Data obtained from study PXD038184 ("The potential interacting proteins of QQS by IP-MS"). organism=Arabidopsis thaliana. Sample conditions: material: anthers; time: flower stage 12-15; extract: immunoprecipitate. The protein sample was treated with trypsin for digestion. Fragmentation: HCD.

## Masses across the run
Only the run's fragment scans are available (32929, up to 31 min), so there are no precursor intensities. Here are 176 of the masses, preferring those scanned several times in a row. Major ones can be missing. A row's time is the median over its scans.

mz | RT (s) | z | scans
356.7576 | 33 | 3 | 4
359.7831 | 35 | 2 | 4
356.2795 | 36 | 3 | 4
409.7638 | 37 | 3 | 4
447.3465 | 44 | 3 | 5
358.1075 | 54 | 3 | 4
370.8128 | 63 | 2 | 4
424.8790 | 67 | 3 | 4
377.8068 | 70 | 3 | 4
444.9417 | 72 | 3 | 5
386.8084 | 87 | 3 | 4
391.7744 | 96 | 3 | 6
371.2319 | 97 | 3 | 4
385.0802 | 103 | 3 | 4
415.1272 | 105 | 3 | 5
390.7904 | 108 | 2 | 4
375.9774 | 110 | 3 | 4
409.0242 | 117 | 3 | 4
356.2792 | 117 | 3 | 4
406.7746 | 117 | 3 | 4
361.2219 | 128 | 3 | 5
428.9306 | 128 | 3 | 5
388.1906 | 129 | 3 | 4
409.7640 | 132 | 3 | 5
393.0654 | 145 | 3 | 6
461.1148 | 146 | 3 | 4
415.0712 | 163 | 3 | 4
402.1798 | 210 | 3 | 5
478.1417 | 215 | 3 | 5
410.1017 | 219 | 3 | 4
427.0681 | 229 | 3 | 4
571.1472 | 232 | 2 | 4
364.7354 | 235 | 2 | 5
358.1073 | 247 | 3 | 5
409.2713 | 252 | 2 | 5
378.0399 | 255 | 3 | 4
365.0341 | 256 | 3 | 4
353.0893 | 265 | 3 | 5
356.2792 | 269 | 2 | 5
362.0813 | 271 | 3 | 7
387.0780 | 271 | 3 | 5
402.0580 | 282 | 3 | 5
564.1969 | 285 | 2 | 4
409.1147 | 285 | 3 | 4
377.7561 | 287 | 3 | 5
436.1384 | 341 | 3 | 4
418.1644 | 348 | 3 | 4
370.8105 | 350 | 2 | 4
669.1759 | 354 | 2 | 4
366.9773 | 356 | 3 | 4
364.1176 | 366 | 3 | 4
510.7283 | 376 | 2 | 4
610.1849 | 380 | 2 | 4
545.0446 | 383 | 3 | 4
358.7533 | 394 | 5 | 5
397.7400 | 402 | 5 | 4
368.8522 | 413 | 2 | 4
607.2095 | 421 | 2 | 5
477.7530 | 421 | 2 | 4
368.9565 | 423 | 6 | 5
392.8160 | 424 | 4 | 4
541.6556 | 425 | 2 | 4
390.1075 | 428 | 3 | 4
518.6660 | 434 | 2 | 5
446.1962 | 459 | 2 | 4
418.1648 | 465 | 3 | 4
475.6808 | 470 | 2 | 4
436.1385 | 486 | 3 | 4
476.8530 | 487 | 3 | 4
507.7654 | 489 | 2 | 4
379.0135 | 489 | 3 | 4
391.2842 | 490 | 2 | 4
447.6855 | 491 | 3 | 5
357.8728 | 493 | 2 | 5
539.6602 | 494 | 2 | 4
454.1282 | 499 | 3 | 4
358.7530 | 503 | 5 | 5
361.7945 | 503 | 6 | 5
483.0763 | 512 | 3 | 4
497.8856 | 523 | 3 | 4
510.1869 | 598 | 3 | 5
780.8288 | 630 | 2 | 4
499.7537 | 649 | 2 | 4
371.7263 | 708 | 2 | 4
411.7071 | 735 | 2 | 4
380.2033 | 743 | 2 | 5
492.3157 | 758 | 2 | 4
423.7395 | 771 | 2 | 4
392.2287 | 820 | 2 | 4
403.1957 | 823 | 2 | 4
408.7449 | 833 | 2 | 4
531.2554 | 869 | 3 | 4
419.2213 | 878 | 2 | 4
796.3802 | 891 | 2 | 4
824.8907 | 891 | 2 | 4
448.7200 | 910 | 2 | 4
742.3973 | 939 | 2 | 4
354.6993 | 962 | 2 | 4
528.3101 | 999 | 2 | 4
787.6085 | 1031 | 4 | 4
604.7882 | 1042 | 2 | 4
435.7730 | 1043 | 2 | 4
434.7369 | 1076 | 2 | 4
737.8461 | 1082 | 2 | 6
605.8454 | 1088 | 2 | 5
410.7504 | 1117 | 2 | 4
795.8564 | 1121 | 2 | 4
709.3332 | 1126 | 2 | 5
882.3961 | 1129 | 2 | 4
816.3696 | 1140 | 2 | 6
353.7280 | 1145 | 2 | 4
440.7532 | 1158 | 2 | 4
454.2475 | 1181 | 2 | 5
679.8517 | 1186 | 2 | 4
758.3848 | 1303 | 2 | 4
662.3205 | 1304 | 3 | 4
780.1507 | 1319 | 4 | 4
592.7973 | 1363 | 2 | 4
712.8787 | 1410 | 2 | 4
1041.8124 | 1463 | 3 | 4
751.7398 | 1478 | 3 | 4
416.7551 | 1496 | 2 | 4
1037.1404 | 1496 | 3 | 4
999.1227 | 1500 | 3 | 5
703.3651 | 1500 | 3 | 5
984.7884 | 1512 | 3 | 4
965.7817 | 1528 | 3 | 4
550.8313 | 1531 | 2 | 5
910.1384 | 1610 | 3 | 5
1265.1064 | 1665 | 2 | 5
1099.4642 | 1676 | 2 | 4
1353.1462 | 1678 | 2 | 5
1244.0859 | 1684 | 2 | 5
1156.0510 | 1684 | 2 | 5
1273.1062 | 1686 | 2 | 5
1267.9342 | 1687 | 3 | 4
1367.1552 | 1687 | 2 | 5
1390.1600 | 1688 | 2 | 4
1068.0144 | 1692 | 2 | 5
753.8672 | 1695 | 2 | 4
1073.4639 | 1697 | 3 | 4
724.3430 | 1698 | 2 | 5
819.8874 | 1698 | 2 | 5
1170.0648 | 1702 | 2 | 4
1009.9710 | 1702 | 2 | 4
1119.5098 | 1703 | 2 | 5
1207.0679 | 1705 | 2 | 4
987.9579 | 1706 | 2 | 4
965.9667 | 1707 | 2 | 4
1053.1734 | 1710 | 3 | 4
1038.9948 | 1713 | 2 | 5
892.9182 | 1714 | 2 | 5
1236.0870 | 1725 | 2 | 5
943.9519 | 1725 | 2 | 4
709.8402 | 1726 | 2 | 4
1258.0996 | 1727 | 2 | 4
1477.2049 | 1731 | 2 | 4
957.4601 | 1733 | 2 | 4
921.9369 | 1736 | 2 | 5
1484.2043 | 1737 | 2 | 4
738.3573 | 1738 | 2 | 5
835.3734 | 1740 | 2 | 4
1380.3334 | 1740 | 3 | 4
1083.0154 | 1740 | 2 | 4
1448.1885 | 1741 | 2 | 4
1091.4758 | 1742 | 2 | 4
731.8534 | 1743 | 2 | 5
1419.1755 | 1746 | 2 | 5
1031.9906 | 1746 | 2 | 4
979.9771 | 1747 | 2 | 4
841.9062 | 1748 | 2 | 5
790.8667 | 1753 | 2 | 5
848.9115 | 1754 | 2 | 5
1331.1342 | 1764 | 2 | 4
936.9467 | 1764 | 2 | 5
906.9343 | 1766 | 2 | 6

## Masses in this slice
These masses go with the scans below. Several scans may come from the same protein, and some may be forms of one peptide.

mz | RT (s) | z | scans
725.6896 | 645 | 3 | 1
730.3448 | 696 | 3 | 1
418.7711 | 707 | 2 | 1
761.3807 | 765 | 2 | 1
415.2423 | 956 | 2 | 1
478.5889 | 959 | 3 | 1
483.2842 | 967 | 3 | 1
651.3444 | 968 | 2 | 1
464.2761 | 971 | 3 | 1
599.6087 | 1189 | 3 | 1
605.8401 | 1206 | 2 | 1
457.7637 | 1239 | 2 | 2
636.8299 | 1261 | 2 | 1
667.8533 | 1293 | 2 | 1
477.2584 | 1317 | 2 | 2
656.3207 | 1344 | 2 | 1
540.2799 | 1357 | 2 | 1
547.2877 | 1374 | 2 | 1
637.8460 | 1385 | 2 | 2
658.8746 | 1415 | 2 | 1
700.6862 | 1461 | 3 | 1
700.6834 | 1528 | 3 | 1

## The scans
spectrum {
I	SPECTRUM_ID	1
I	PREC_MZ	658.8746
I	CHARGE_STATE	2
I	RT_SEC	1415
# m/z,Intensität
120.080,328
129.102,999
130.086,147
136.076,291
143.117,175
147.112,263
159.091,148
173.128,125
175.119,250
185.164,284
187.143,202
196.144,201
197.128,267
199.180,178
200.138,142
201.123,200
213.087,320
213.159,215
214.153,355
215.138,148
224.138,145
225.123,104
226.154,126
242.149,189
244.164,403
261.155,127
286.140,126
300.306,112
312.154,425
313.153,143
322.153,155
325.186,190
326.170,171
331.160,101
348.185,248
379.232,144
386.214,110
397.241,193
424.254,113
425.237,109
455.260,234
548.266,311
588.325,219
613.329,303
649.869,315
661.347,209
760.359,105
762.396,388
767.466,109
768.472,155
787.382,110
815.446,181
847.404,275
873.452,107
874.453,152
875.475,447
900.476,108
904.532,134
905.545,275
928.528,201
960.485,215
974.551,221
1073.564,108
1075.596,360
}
Putative peptide: QLTVLTLAESNK
Confidence: 99%
Other candidates: nothing close
Source protein: COP9 signalosome complex subunit 7 (CSN7, Q94JU3)
Assignments: [(129.102, "y1-H2O+"), (130.086, "y1-NH3+"), (147.112, "y1+"), (214.153, "a2+"), (224.138, "b2-H2O+"), (225.123, "b2-NH3+"), (242.149, "b2+"), (261.155, "y2+"), (325.186, "b3-H2O+"), (326.170, "b3-NH3+"), (331.160, "y3-NH3+"), (348.185, "y3+"), (424.254, "b4-H2O+"), (425.237, "b4-NH3+"), (548.266, "y5+"), (649.869, "precursor-H2O++"), (661.347, "y6+"), (762.396, "y7+"), (875.475, "y8+"), (974.551, "y9+"), (1075.596, "y10+")]

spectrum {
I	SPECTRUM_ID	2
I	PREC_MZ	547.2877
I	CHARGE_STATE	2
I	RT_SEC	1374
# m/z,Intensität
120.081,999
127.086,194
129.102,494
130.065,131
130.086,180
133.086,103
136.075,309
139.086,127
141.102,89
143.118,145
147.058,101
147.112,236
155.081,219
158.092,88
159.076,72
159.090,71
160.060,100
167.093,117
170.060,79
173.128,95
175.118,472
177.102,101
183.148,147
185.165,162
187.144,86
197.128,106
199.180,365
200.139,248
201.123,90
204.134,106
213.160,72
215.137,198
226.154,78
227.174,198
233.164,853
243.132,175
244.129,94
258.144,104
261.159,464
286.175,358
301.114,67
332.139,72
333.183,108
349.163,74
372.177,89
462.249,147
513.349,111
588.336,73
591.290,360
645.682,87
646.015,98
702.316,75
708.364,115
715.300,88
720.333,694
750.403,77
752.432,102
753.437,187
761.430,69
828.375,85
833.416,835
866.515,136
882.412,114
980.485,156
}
Putative peptide: LFIEEIC[+71.0371]R
Confidence: 90%
Other candidates: nothing close
Source protein: UDP-glucose 4-epimerase 2 (UGE2, Q9T0A7) (or a close relative)
Assignments: [(120.081, "imm. F"), (158.092, "y1-NH3+"), (175.118, "y1+"), (215.137, "internal IE-CO"), (233.164, "a2+"), (243.132, "internal IE"), (261.159, "b2+"), (332.139, "y2-NH3+"), (349.163, "y2+"), (372.177, "internal IEE"), (462.249, "y3+"), (591.290, "y4+"), (702.316, "y5-H2O+"), (720.333, "y5+"), (833.416, "y6+"), (980.485, "y7+")]

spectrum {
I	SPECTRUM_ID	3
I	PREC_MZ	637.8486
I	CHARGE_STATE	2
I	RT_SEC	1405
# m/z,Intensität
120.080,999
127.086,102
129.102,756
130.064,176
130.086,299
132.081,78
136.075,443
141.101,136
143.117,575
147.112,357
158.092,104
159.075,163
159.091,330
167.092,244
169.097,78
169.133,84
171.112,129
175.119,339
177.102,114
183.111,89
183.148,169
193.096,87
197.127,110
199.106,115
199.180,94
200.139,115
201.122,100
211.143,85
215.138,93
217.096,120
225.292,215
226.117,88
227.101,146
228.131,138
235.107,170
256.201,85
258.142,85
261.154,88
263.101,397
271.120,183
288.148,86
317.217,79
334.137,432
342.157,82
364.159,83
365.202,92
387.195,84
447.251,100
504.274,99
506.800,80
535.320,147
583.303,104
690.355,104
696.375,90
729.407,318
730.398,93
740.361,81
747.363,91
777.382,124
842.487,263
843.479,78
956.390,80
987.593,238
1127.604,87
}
Putative peptide: FDAVIH[+57.0215]FAGLK
Confidence: 90%
Other candidates: nothing close
Source protein: UDP-glucose 4-epimerase 2 (UGE2, Q9T0A7) (or a close relative)
Assignments: [(120.080, "imm. F"), (129.102, "y1-H2O+"), (130.086, "y1-NH3+"), (147.112, "y1+"), (235.107, "a2+"), (263.101, "b2+"), (317.217, "y3+"), (334.137, "b3+"), (365.202, "y6++"), (506.800, "y9++"), (535.320, "y5+"), (729.407, "y6+"), (740.361, "b6+"), (842.487, "y7+"), (1127.604, "y10+")]

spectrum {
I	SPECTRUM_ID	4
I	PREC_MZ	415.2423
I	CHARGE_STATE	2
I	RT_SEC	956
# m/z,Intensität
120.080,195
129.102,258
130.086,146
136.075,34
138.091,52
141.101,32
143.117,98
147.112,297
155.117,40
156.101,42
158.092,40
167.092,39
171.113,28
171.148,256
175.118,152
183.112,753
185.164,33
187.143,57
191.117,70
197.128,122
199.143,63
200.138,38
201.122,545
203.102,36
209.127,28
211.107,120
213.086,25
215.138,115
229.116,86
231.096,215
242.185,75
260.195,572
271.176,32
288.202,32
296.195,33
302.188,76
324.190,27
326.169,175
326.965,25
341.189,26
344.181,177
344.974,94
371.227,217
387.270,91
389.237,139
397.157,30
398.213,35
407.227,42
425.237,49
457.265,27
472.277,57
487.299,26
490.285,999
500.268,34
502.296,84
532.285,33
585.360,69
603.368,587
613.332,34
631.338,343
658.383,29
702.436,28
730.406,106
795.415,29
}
Putative peptide: VVEDVLR
Confidence: 90%
Other candidates: nothing close
Source protein: Phytyl ester synthase 1, chloroplastic (PES1, Q9ZVN2)
Assignments: [(158.092, "y1-NH3+"), (171.148, "a2+"), (175.118, "y1+"), (199.143, "b2+"), (271.176, "y2-NH3+"), (288.202, "y2+"), (387.270, "y3+"), (502.296, "y4+"), (613.332, "y5-H2O+"), (631.338, "y5+"), (730.406, "y6+")]

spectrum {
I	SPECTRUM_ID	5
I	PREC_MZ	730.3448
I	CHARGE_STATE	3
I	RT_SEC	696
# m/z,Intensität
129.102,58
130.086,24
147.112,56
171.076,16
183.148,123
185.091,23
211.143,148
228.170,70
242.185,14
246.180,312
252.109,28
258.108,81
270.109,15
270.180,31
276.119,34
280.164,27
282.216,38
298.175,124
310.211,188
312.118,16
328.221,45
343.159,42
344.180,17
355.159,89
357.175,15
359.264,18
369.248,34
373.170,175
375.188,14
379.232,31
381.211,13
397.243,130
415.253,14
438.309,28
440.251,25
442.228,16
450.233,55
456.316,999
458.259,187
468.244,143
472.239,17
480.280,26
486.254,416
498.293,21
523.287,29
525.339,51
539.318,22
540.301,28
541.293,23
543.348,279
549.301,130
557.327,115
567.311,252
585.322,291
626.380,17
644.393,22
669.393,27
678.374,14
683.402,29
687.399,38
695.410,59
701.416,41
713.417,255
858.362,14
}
Putative peptide: unknown

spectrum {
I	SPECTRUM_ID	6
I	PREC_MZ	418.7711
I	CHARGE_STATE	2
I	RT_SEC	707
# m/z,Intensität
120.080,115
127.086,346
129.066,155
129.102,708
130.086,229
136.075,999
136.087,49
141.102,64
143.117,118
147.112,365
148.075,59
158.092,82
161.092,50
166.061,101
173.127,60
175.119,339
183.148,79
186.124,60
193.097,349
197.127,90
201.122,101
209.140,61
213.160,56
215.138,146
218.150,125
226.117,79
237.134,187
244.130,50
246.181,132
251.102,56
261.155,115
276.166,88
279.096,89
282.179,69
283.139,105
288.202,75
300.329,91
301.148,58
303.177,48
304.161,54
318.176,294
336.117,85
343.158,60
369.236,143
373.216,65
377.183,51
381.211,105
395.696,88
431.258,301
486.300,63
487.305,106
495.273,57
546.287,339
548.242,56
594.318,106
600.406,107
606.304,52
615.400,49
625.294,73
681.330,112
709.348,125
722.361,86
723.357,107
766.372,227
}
Putative peptide: VHVIVAAK
Confidence: 90%
Other candidates: nothing close
Source protein: TBCC domain-containing protein 1 (AXX17_At3g52470, A0A178VHF8)
Assignments: [(129.102, "y1-H2O+"), (130.086, "y1-NH3+"), (147.112, "y1+"), (201.122, "y2-NH3+"), (209.140, "a2+"), (218.150, "y2+"), (237.134, "b2+"), (369.236, "y7++"), (600.406, "y6+")]

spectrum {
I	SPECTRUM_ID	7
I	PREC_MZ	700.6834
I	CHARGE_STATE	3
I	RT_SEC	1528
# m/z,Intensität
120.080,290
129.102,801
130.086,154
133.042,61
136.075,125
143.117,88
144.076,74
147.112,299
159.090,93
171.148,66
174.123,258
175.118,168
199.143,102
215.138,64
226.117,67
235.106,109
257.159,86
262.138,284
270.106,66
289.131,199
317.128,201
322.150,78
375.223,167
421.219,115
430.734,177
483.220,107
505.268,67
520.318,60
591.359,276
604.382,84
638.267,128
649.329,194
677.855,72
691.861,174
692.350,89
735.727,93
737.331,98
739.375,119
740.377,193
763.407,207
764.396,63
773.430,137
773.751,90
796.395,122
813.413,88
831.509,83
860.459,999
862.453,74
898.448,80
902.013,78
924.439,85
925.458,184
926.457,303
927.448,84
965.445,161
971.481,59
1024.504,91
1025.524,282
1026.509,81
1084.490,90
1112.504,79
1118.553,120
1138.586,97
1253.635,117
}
Putative peptide: [+57.0215]-VC[+57.0215]PSHVLDFQPGDAFVVR
Confidence: 85%
Other candidates: nothing close
Source protein: Beta carbonic anhydrase 1, chloroplastic (BCA1, P27140)
Assignments: [(120.080, "imm. F"), (129.102, "a1+"), (133.042, "imm. C(cam)"), (171.148, "internal VV-CO"), (175.118, "y1+"), (199.143, "internal VV"), (226.117, "internal QP"), (257.159, "y2-NH3+"), (270.106, "internal PGD"), (289.131, "a2+"), (317.128, "b2+"), (322.150, "internal PSH"), (421.219, "internal PSHV"), (430.734, "y8++"), (483.220, "b8++"), (520.318, "y4+"), (591.359, "y5+"), (638.267, "b5+"), (649.329, "internal PSHVLD"), (737.331, "b6+"), (763.407, "y7+"), (860.459, "y8+"), (965.445, "b8+"), (971.481, "y9-NH3+"), (1112.504, "b9+"), (1118.553, "y10-NH3+")]

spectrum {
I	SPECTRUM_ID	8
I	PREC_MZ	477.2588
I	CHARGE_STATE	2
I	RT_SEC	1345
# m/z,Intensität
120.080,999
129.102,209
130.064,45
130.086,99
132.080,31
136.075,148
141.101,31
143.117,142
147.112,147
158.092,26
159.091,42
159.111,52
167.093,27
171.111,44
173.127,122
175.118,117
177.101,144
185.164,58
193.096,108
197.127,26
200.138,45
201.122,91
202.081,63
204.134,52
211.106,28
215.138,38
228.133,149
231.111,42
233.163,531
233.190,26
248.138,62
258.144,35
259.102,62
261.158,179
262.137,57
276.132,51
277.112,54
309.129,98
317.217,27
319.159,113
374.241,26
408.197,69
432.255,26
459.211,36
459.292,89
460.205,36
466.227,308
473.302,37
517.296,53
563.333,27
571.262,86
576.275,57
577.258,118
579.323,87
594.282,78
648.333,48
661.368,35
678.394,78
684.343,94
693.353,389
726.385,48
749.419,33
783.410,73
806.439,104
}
Putative peptide: FLVQFGDK
Confidence: 99%
Other candidates: nothing close
Source protein: TBCC domain-containing protein 1 (AXX17_At3g52470, A0A178VHF8)
Assignments: [(120.080, "imm. F"), (129.102, "y1-H2O+"), (130.086, "y1-NH3+"), (147.112, "y1+"), (200.138, "internal VQ-CO"), (228.133, "internal VQ"), (233.163, "a2+"), (248.138, "internal QF-CO"), (261.158, "b2+"), (262.137, "y2+"), (276.132, "internal QF"), (319.159, "y3+"), (466.227, "y4+"), (576.275, "y5-H2O+"), (577.258, "y5-NH3+"), (594.282, "y5+"), (693.353, "y6+"), (806.439, "y7+")]

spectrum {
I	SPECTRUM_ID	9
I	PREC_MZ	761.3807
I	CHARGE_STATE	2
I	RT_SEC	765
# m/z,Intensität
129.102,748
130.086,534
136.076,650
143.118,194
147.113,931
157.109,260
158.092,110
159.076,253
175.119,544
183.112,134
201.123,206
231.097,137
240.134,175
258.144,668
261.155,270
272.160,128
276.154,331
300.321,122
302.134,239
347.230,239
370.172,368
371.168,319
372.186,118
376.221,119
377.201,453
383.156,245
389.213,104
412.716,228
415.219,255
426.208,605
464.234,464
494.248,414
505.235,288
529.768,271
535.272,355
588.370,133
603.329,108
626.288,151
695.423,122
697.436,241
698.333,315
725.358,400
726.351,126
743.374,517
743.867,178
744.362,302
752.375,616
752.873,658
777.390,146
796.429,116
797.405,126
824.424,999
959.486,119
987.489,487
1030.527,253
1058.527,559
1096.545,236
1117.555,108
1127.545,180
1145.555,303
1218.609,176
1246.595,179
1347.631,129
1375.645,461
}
Putative peptide: RPGDAEVVYASTEK
Confidence: 99%
Other candidates: nothing close
Source protein: UDP-glucose 4-epimerase 2 (UGE2, Q9T0A7)
Assignments: [(129.102, "y1-H2O+"), (130.086, "y1-NH3+"), (136.076, "imm. Y"), (147.113, "y1+"), (159.076, "internal AS"), (231.097, "internal TE"), (258.144, "y2-H2O+"), (276.154, "y2+"), (377.201, "y3+"), (412.716, "b8++"), (426.208, "b4+"), (464.234, "y4+"), (494.248, "b9++"), (529.768, "b10++"), (535.272, "y5+"), (626.288, "b6+"), (698.333, "y6+"), (725.358, "b7+"), (752.375, "precursor-H2O++"), (752.873, "precursor-NH3++"), (796.429, "a8+"), (797.405, "y7+"), (824.424, "b8+"), (959.486, "a9+"), (987.489, "b9+"), (1030.527, "a10+"), (1058.527, "b10+"), (1096.545, "y10+"), (1117.555, "a11+"), (1127.545, "b11-H2O+"), (1145.555, "b11+"), (1218.609, "a12+"), (1246.595, "b12+"), (1347.631, "y13-H2O+"), (1375.645, "b13+")]

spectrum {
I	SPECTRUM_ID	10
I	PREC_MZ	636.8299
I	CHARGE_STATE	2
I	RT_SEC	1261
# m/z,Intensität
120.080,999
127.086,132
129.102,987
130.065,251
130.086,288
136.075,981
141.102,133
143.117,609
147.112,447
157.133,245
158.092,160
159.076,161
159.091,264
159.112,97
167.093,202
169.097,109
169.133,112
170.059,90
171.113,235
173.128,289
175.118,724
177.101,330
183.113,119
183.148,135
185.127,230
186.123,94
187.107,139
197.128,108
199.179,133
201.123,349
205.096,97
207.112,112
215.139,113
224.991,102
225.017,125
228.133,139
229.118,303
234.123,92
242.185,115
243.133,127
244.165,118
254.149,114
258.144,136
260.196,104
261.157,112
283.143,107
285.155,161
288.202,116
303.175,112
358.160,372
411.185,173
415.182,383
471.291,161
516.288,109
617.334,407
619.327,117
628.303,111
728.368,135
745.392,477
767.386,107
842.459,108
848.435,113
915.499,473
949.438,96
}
Putative peptide: [+27.9949]-SLEGLQTNVQR
Confidence: 85%
Other candidates: nothing close
Source protein: Large ribosomal subunit protein eL13z (RPL13B, P41127)
Assignments: [(158.092, "y1-NH3+"), (175.118, "y1+"), (201.123, "a2+"), (229.118, "b2+"), (303.175, "y2+"), (358.160, "b3+"), (415.182, "b4+"), (516.288, "y4+"), (617.334, "y5+"), (728.368, "y6-NH3+"), (745.392, "y6+"), (915.499, "y8+")]

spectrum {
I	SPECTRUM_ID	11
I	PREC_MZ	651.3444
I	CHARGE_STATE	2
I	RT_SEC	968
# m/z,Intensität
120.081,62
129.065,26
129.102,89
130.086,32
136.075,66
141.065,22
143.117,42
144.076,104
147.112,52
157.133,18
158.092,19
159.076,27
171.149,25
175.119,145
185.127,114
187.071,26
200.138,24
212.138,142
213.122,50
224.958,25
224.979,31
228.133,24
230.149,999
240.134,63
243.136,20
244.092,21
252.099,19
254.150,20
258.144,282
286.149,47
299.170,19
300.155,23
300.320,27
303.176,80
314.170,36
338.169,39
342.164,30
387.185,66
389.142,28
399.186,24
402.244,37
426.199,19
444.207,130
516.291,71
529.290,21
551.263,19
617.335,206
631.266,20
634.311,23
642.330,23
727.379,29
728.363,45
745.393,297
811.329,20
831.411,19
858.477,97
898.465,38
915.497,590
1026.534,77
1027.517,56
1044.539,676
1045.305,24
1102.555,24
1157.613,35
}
Compared with scan 10, the neutral mass is about 29.03 Da heavier. Recurring here: that scan's y1+, y2+, y4+, y5+, y6+ and y8+. Shifted by that mass: that scan's b2+ to 258.144, b3+ to 387.185, b4+ to 444.207.
Putative peptide: [+57.0215]-SLEGLQTNVQR
Confidence: 80%
Other candidates: nothing close
Source protein: Large ribosomal subunit protein eL13z (RPL13B, P41127), if the peptide is right
Assignments: [(158.092, "y1-NH3+"), (159.076, "internal EG-CO"), (175.119, "y1+"), (187.071, "internal EG"), (200.138, "internal VQ-CO"), (228.133, "internal VQ"), (230.149, "a2+"), (240.134, "b2-H2O+"), (258.144, "b2+"), (286.149, "y2-NH3+"), (299.170, "internal GLQ"), (300.155, "internal LEG"), (303.176, "y2+"), (387.185, "b3+"), (402.244, "y3+"), (426.199, "b4-H2O+"), (444.207, "b4+"), (516.291, "y4+"), (617.335, "y5+"), (642.330, "precursor-H2O++"), (727.379, "y6-H2O+"), (728.363, "y6-NH3+"), (745.393, "y6+"), (858.477, "y7+"), (898.465, "y8-NH3+"), (915.497, "y8+"), (1026.534, "y9-H2O+"), (1027.517, "y9-NH3+"), (1044.539, "y9+"), (1157.613, "y10+")]

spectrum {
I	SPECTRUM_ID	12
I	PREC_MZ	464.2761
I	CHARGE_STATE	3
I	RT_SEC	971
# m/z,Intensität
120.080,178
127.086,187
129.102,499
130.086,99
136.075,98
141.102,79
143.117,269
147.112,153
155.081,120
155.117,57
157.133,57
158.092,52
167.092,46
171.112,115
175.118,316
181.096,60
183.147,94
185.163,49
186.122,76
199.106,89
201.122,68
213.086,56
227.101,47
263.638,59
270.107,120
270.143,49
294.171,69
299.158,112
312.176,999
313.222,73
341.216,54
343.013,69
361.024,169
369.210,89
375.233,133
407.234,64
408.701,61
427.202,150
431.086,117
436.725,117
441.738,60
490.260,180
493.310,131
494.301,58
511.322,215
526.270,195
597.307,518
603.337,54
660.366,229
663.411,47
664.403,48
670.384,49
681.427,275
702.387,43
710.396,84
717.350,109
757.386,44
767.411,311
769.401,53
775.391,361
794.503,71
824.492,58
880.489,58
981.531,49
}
Putative peptide: KLAPTIGIAVDHR
Confidence: 99%
Other candidates: nothing close
Source protein: Large ribosomal subunit protein eL13z (RPL13B, P41127)
Assignments: [(143.117, "internal IG-CO"), (158.092, "y1-NH3+"), (171.112, "internal IG"), (175.118, "y1+"), (181.096, "internal PT-H2O"), (199.106, "internal PT"), (263.638, "y4++"), (270.143, "internal APT"), (299.158, "y5++"), (312.176, "y2+"), (313.222, "b3+"), (341.216, "b7++"), (369.210, "internal PTIG"), (427.202, "y3+"), (493.310, "b5-H2O+"), (494.301, "b5-NH3+"), (511.322, "b5+"), (526.270, "y4+"), (597.307, "y5+"), (663.411, "b7-H2O+"), (664.403, "b7-NH3+"), (681.427, "b7+"), (710.396, "y6+"), (767.411, "y7+"), (794.503, "b8+"), (880.489, "y8+"), (981.531, "y9+")]

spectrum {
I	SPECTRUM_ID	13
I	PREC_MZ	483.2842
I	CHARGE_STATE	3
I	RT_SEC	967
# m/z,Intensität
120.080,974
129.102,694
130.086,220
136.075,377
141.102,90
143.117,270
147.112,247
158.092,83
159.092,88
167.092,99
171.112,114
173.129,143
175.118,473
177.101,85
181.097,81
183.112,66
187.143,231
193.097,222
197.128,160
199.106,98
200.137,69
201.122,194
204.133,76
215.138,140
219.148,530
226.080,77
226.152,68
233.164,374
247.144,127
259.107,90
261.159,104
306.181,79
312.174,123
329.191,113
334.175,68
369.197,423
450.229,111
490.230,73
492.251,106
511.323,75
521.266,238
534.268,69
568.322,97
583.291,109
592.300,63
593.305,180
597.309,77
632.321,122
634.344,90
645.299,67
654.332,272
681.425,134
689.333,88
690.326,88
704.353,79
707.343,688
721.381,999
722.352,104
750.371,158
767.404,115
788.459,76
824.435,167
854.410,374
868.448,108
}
Compared with scan 12, the neutral mass is about 57.02 Da heavier. The peaks in common include that scan's b5+, b7+ and y1+. Shifted by that mass: that scan's y2+ to 369.197, y4+ to 583.291, y5+ to 654.332, y6+ to 767.404, y7+ to 824.435.
Putative peptide: KLAPTIGIAVDH[+57.0215]R
Confidence: 70%
Other candidates: nothing close
Source protein: Large ribosomal subunit protein eL13z (RPL13B, P41127), if the peptide is right
Assignments: [(158.092, "y1-NH3+"), (175.118, "y1+"), (197.128, "b4-NH3++"), (369.197, "y2+"), (511.323, "b5+"), (568.322, "y10++"), (583.291, "y4+"), (654.332, "y5+"), (681.425, "b7+"), (767.404, "y6+"), (824.435, "y7+")]

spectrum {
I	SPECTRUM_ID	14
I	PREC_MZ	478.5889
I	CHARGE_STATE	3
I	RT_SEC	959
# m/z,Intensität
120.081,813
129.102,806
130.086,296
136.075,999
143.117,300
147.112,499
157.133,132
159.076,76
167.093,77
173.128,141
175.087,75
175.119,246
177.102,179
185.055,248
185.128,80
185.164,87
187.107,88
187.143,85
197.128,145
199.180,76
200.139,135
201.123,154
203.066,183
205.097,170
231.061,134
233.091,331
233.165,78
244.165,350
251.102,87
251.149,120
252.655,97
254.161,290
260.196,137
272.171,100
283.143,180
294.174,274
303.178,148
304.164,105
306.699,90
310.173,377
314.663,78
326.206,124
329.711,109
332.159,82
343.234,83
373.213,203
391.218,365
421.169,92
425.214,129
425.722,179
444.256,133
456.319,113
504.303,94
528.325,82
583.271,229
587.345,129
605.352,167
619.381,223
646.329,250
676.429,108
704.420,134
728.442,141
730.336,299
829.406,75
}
Putative peptide: RPHLTVFGTDYK
Confidence: 99%
Other candidates: nothing close
Source protein: UDP-glucose 4-epimerase 2 (UGE2, Q9T0A7)
Assignments: [(120.081, "imm. F"), (129.102, "y1-H2O+"), (130.086, "y1-NH3+"), (136.075, "imm. Y"), (147.112, "y1+"), (159.076, "internal GT"), (173.128, "internal TV-CO"), (177.102, "internal FG-CO"), (187.107, "b3-H2O++"), (201.123, "internal TV"), (205.097, "internal FG"), (251.149, "internal HL"), (252.655, "b4++"), (254.161, "b2+"), (294.174, "b5-H2O++"), (303.178, "b5++"), (304.164, "internal VFG"), (310.173, "y2+"), (373.213, "b3-H2O+"), (391.218, "b3+"), (421.169, "internal FGTD"), (504.303, "b4+"), (583.271, "y5+"), (587.345, "b5-H2O+"), (605.352, "b5+"), (704.420, "b6+"), (730.336, "y6+"), (829.406, "y7+")]

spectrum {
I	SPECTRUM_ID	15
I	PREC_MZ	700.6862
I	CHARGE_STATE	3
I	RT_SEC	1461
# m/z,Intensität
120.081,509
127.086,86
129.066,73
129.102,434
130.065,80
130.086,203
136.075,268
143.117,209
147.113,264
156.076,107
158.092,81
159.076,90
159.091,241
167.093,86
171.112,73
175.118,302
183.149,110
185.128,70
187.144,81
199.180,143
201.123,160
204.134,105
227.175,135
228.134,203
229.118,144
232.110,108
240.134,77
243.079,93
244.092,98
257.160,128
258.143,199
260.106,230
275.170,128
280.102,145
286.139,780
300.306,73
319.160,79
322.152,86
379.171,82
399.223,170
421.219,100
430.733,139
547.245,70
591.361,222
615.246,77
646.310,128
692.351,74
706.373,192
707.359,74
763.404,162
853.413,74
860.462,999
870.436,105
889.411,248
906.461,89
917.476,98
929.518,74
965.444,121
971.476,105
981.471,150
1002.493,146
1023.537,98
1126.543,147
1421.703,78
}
Putative peptide: VC[+57.0215]PSH[+57.0215]VLDFQPGDAFVVR
Confidence: 25%
Other candidates: VC[+57.0215]PSHVLD[+57.0215]FQPGDAFVVR - 15%
Source protein: Beta carbonic anhydrase 1, chloroplastic (BCA1, P27140), if the peptide is right
Assignments for the leading candidate: [(120.081, "imm. F"), (158.092, "y1-NH3+"), (175.118, "y1+"), (232.110, "a2+"), (244.092, "internal GDA"), (257.160, "y2-NH3+"), (260.106, "b2+"), (379.171, "internal PSH[+57.0215]"), (430.733, "y8++"), (591.361, "y5+"), (763.404, "y7+"), (860.462, "y8+"), (965.444, "b8+")]

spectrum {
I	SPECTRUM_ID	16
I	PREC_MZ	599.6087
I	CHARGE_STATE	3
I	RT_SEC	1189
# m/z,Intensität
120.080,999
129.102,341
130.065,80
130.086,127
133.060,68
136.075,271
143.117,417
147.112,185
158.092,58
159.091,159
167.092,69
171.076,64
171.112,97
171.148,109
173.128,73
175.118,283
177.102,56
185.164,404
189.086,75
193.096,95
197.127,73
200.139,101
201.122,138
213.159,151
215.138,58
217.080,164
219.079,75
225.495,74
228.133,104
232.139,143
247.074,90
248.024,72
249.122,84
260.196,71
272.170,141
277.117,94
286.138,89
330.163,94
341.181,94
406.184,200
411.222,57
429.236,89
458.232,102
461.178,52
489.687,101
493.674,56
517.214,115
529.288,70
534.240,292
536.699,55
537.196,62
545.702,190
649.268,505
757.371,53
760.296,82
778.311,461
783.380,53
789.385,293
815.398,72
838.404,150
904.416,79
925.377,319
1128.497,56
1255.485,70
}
Putative peptide: VISELGDSAFEDQC[+71.0371]GR
Confidence: 90%
Other candidates: nothing close
Source protein: Beta carbonic anhydrase 1, chloroplastic (BCA1, P27140)
Assignments: [(120.080, "imm. F"), (143.117, "internal LG-CO"), (158.092, "y1-NH3+"), (171.112, "internal LG"), (173.128, "internal IS-CO"), (175.118, "y1+"), (185.164, "a2+"), (189.086, "internal SE-CO"), (201.122, "internal IS"), (213.159, "b2+"), (217.080, "internal SE"), (232.139, "y2+"), (249.122, "internal FE-CO"), (277.117, "internal FE"), (286.138, "internal LGD"), (330.163, "internal ISE"), (406.184, "y3+"), (411.222, "b4-H2O+"), (429.236, "b4+"), (517.214, "y4-NH3+"), (534.240, "y4+"), (649.268, "y5+"), (760.296, "y6-H2O+"), (778.311, "y6+"), (783.380, "b8-H2O+"), (925.377, "y7+"), (1255.485, "y11+")]

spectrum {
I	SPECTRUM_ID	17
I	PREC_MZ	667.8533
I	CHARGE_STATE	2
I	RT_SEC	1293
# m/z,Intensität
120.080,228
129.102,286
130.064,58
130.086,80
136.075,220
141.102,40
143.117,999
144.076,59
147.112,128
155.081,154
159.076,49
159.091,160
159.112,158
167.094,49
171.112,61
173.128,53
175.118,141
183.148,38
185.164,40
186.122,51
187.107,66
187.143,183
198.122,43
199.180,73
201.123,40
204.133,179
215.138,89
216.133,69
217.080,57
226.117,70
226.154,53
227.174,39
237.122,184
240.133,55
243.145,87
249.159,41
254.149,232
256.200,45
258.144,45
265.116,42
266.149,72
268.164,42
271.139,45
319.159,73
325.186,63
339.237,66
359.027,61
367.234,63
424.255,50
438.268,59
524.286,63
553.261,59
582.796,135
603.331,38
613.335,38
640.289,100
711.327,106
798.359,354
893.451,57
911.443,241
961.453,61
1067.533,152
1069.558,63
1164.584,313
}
Putative peptide: [+57.0215]-IPGVISASSFDGK
Confidence: 90%
Other candidates: nothing close
Source protein: Protein transport protein SEC31 homolog B (SEC31B, Q8L611)
Assignments: [(120.080, "imm. F"), (129.102, "y1-H2O+"), (130.086, "y1-NH3+"), (143.117, "a1+"), (147.112, "y1+"), (155.081, "internal PG"), (159.076, "internal SA"), (171.112, "b1+"), (173.128, "internal IS-CO"), (186.122, "y2-H2O+"), (187.107, "y2-NH3+"), (201.123, "internal IS"), (204.133, "y2+"), (254.149, "internal PGV"), (268.164, "b2+"), (319.159, "y3+"), (325.186, "b3+"), (367.234, "internal PGVI"), (424.255, "b4+"), (553.261, "y5+"), (582.796, "y12++"), (640.289, "y6+"), (711.327, "y7+"), (798.359, "y8+"), (911.443, "y9+"), (1067.533, "y11+"), (1164.584, "y12+")]

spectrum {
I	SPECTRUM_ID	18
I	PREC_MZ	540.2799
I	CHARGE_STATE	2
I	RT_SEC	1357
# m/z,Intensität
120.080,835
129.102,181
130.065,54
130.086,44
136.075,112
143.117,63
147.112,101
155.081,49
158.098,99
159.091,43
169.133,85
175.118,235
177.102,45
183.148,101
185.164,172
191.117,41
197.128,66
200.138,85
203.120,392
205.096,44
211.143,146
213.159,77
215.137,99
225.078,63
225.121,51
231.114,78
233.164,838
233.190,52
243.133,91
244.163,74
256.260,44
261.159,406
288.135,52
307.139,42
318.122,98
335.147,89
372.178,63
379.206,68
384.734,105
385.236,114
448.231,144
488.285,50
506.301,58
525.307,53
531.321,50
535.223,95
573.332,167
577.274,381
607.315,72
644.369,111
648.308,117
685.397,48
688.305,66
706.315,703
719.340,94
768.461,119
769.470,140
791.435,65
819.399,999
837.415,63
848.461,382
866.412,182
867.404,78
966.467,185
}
Compared with scan 2, the neutral mass is about 14.02 Da lighter. Shared peaks include scan 2's b2+ and y1+. Shifted by that mass: that scan's y2+ to 335.147, y3+ to 448.231, y4+ to 577.274, y5+ to 706.315, y6+ to 819.399.
Putative peptide: LFIEEIC[+57.0215]R
Confidence: 99%
Other candidates: nothing close
Source protein: UDP-glucose 4-epimerase 2 (UGE2, Q9T0A7) (or a close relative)
Assignments: [(120.080, "imm. F"), (175.118, "y1+"), (215.137, "internal IE-CO"), (225.121, "internal IE-H2O"), (233.164, "a2+"), (243.133, "internal IE"), (261.159, "b2+"), (318.122, "y2-NH3+"), (335.147, "y2+"), (448.231, "y3+"), (577.274, "y4+"), (688.305, "y5-H2O+"), (706.315, "y5+"), (819.399, "y6+"), (966.467, "y7+")]

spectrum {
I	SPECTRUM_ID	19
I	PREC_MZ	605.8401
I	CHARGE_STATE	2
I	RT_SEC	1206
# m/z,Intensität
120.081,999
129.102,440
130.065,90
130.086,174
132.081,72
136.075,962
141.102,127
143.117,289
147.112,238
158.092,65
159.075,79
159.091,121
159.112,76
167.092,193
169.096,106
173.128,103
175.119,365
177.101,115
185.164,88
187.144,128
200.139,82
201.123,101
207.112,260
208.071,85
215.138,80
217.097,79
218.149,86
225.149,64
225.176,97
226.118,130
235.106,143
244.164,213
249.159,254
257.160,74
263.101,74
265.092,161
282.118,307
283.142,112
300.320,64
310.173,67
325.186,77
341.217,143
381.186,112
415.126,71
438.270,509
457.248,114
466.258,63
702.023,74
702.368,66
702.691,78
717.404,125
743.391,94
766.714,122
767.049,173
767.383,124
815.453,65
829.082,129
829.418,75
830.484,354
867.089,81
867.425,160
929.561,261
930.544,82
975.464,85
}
Putative peptide: SH[+57.0215]VLLFPGGAR
Confidence: 50%
Other candidates: [+57.0215]-SHVLLFPGGAR - 20%; APQVYTIPPPK - 10%
Source protein: Phytyl ester synthase 1, chloroplastic (PES1, Q9ZVN2), if the peptide is right
Assignments for the leading candidate: [(120.081, "imm. F"), (158.092, "y1-NH3+"), (175.119, "y1+"), (282.118, "b2+"), (381.186, "b3+"), (457.248, "y5+"), (717.404, "y7+"), (830.484, "y8+"), (929.561, "y9+")]

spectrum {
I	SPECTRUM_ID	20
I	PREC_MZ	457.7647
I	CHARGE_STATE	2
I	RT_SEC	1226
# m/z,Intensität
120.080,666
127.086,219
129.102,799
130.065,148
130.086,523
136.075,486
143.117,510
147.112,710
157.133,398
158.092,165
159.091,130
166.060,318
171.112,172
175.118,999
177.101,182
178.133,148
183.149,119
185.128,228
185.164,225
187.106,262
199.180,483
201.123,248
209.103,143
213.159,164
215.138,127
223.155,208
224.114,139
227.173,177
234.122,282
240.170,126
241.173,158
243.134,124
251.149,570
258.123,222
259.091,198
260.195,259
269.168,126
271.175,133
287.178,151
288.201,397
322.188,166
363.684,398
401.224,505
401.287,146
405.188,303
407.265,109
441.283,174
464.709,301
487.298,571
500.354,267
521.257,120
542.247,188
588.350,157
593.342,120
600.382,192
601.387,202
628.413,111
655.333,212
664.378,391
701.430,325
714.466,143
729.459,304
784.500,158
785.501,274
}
Putative peptide: LHAWFIK
Confidence: 99%
Other candidates: nothing close
Source protein: Alpha/beta hydrolase domain-containing protein WAV2 (WAV2, Q8RXP6)
Assignments: [(120.080, "imm. F"), (129.102, "y1-H2O+"), (130.086, "y1-NH3+"), (147.112, "y1+"), (159.091, "imm. W"), (223.155, "a2+"), (251.149, "b2+"), (260.195, "y2+"), (322.188, "b3+"), (401.224, "y6++"), (405.188, "internal AWF"), (407.265, "y3+"), (542.247, "internal HAWF"), (593.342, "y4+"), (655.333, "b5+"), (664.378, "y5+")]

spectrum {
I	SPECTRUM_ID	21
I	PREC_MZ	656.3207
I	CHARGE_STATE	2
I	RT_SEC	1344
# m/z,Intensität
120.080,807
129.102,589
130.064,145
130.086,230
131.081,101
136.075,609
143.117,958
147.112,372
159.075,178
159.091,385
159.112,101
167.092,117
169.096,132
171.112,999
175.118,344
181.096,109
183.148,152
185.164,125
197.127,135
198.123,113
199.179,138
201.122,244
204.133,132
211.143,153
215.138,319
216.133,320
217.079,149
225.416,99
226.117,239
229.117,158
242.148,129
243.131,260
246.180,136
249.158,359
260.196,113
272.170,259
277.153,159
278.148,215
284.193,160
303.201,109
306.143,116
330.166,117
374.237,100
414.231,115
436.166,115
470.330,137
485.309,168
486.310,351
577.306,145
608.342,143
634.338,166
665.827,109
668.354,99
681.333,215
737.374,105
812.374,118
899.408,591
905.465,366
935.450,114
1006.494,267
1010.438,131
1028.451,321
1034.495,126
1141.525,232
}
Putative peptide: AVLESMC[+57.0215]FQVK
Confidence: 90%
Other candidates: nothing close
Source protein: Glycerol kinase (GLPK, Q9M8L4)
Assignments: [(120.080, "imm. F"), (129.102, "y1-H2O+"), (130.086, "y1-NH3+"), (143.117, "a2+"), (147.112, "y1+"), (171.112, "b2+"), (246.180, "y2+"), (284.193, "b3+"), (330.166, "internal LES"), (374.237, "y3+"), (681.333, "y5+"), (812.374, "y6+"), (899.408, "y7+"), (1010.438, "y8-H2O+"), (1028.451, "y8+"), (1141.525, "y9+")]

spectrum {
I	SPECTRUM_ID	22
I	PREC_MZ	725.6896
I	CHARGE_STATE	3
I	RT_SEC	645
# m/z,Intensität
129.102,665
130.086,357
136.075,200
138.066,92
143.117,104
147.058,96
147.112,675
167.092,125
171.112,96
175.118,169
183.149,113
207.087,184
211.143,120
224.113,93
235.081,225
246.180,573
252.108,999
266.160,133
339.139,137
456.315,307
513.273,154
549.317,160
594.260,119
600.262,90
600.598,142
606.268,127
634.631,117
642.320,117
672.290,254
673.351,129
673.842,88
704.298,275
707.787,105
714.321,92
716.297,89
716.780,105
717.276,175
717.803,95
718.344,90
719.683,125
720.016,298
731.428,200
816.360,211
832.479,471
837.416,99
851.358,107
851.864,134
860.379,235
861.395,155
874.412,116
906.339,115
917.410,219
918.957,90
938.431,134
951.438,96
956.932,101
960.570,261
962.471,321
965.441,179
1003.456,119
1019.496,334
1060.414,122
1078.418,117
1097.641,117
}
Putative peptide: HNSYTC[+71.0371]EATHKTSTSPIVK
Confidence: 70%
Other candidates: nothing close
Assignments: [(129.102, "y1-H2O+"), (130.086, "y1-NH3+"), (136.075, "imm. Y"), (147.112, "y1+"), (183.149, "internal PI-CO"), (211.143, "internal PI"), (224.113, "a2+"), (235.081, "b2-NH3+"), (246.180, "y2+"), (252.108, "b2+"), (266.160, "internal HK"), (339.139, "b3+"), (456.315, "y4+"), (549.317, "y10++"), (672.290, "b11++"), (719.683, "precursor-H2O+++"), (720.016, "precursor-NH3+++"), (731.428, "y7+"), (832.479, "y8+"), (837.416, "y15++"), (851.358, "b15-H2O++"), (851.864, "b15-NH3++"), (860.379, "b15++"), (906.339, "b7+"), (918.957, "y16++"), (956.932, "b17-NH3++"), (960.570, "y9+"), (962.471, "y17++"), (965.441, "b17++"), (1019.496, "y18++"), (1060.414, "b9-H2O+"), (1078.418, "b9+")]

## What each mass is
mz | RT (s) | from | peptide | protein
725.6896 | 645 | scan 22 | HNSYTC[+71.0371]EATHKTSTSPIVK (uncertain) | -
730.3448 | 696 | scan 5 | unassigned | -
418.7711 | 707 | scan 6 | VHVIVAAK | TBCC domain-containing protein 1 (A0A178VHF8)
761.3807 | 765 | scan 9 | RPGDAEVVYASTEK | UGE2
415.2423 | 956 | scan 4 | VVEDVLR | PES1
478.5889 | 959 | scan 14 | RPHLTVFGTDYK | UGE2
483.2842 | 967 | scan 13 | KLAPTIGIAVDH[+57.0215]R (uncertain) | RPL13B, if the peptide is right
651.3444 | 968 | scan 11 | [+57.0215]-SLEGLQTNVQR (uncertain) | RPL13B, if the peptide is right
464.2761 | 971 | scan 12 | KLAPTIGIAVDHR | RPL13B
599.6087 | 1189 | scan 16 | VISELGDSAFEDQC[+71.0371]GR | BCA1
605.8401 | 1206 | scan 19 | SH[+57.0215]VLLFPGGAR (only a guess) | PES1, if the peptide is right
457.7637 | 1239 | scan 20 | LHAWFIK | WAV2
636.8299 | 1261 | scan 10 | [+27.9949]-SLEGLQTNVQR | RPL13B
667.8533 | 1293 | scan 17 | [+57.0215]-IPGVISASSFDGK | SEC31B
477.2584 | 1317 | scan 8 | FLVQFGDK | TBCC domain-containing protein 1 (A0A178VHF8)
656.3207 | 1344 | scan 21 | AVLESMC[+57.0215]FQVK | GLPK
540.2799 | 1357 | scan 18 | LFIEEIC[+57.0215]R | UGE2 (or a close relative)
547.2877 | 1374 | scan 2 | LFIEEIC[+71.0371]R | UGE2 (or a close relative)
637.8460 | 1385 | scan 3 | FDAVIH[+57.0215]FAGLK | UGE2 (or a close relative)
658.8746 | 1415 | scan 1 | QLTVLTLAESNK | CSN7
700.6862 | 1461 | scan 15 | VC[+57.0215]PSH[+57.0215]VLDFQPGDAFVVR (only a guess) | BCA1, if the peptide is right
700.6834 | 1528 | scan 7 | [+57.0215]-VC[+57.0215]PSHVLDFQPGDAFVVR | BCA1

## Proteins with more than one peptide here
- Scans 2, 3, 9, 14 and 18: 4 peptides of UDP-glucose 4-epimerase 2 (UGE2, Q9T0A7). These scans cover residues 79-89, 158-165, 216-227 and 297-310 of its 350 residues. 2 of the peptides could also come from a close relative.
- Scans 6 and 8: 2 peptides of TBCC domain-containing protein 1 (AXX17_At3g52470, A0A178VHF8). These scans cover residues 264-271 and 422-429 of its 880 residues.
- Scans 7 and 16: 2 peptides of Beta carbonic anhydrase 1, chloroplastic (BCA1, P27140). These scans cover residues 172-189 and 264-279 of its 347 residues. Scan 15 may belong here too.
- Scans 10 and 12: 2 peptides of Large ribosomal subunit protein eL13z (RPL13B, P41127). These scans cover residues 87-99 and 104-114 of its 206 residues. Scans 11 and 13 may belong here too.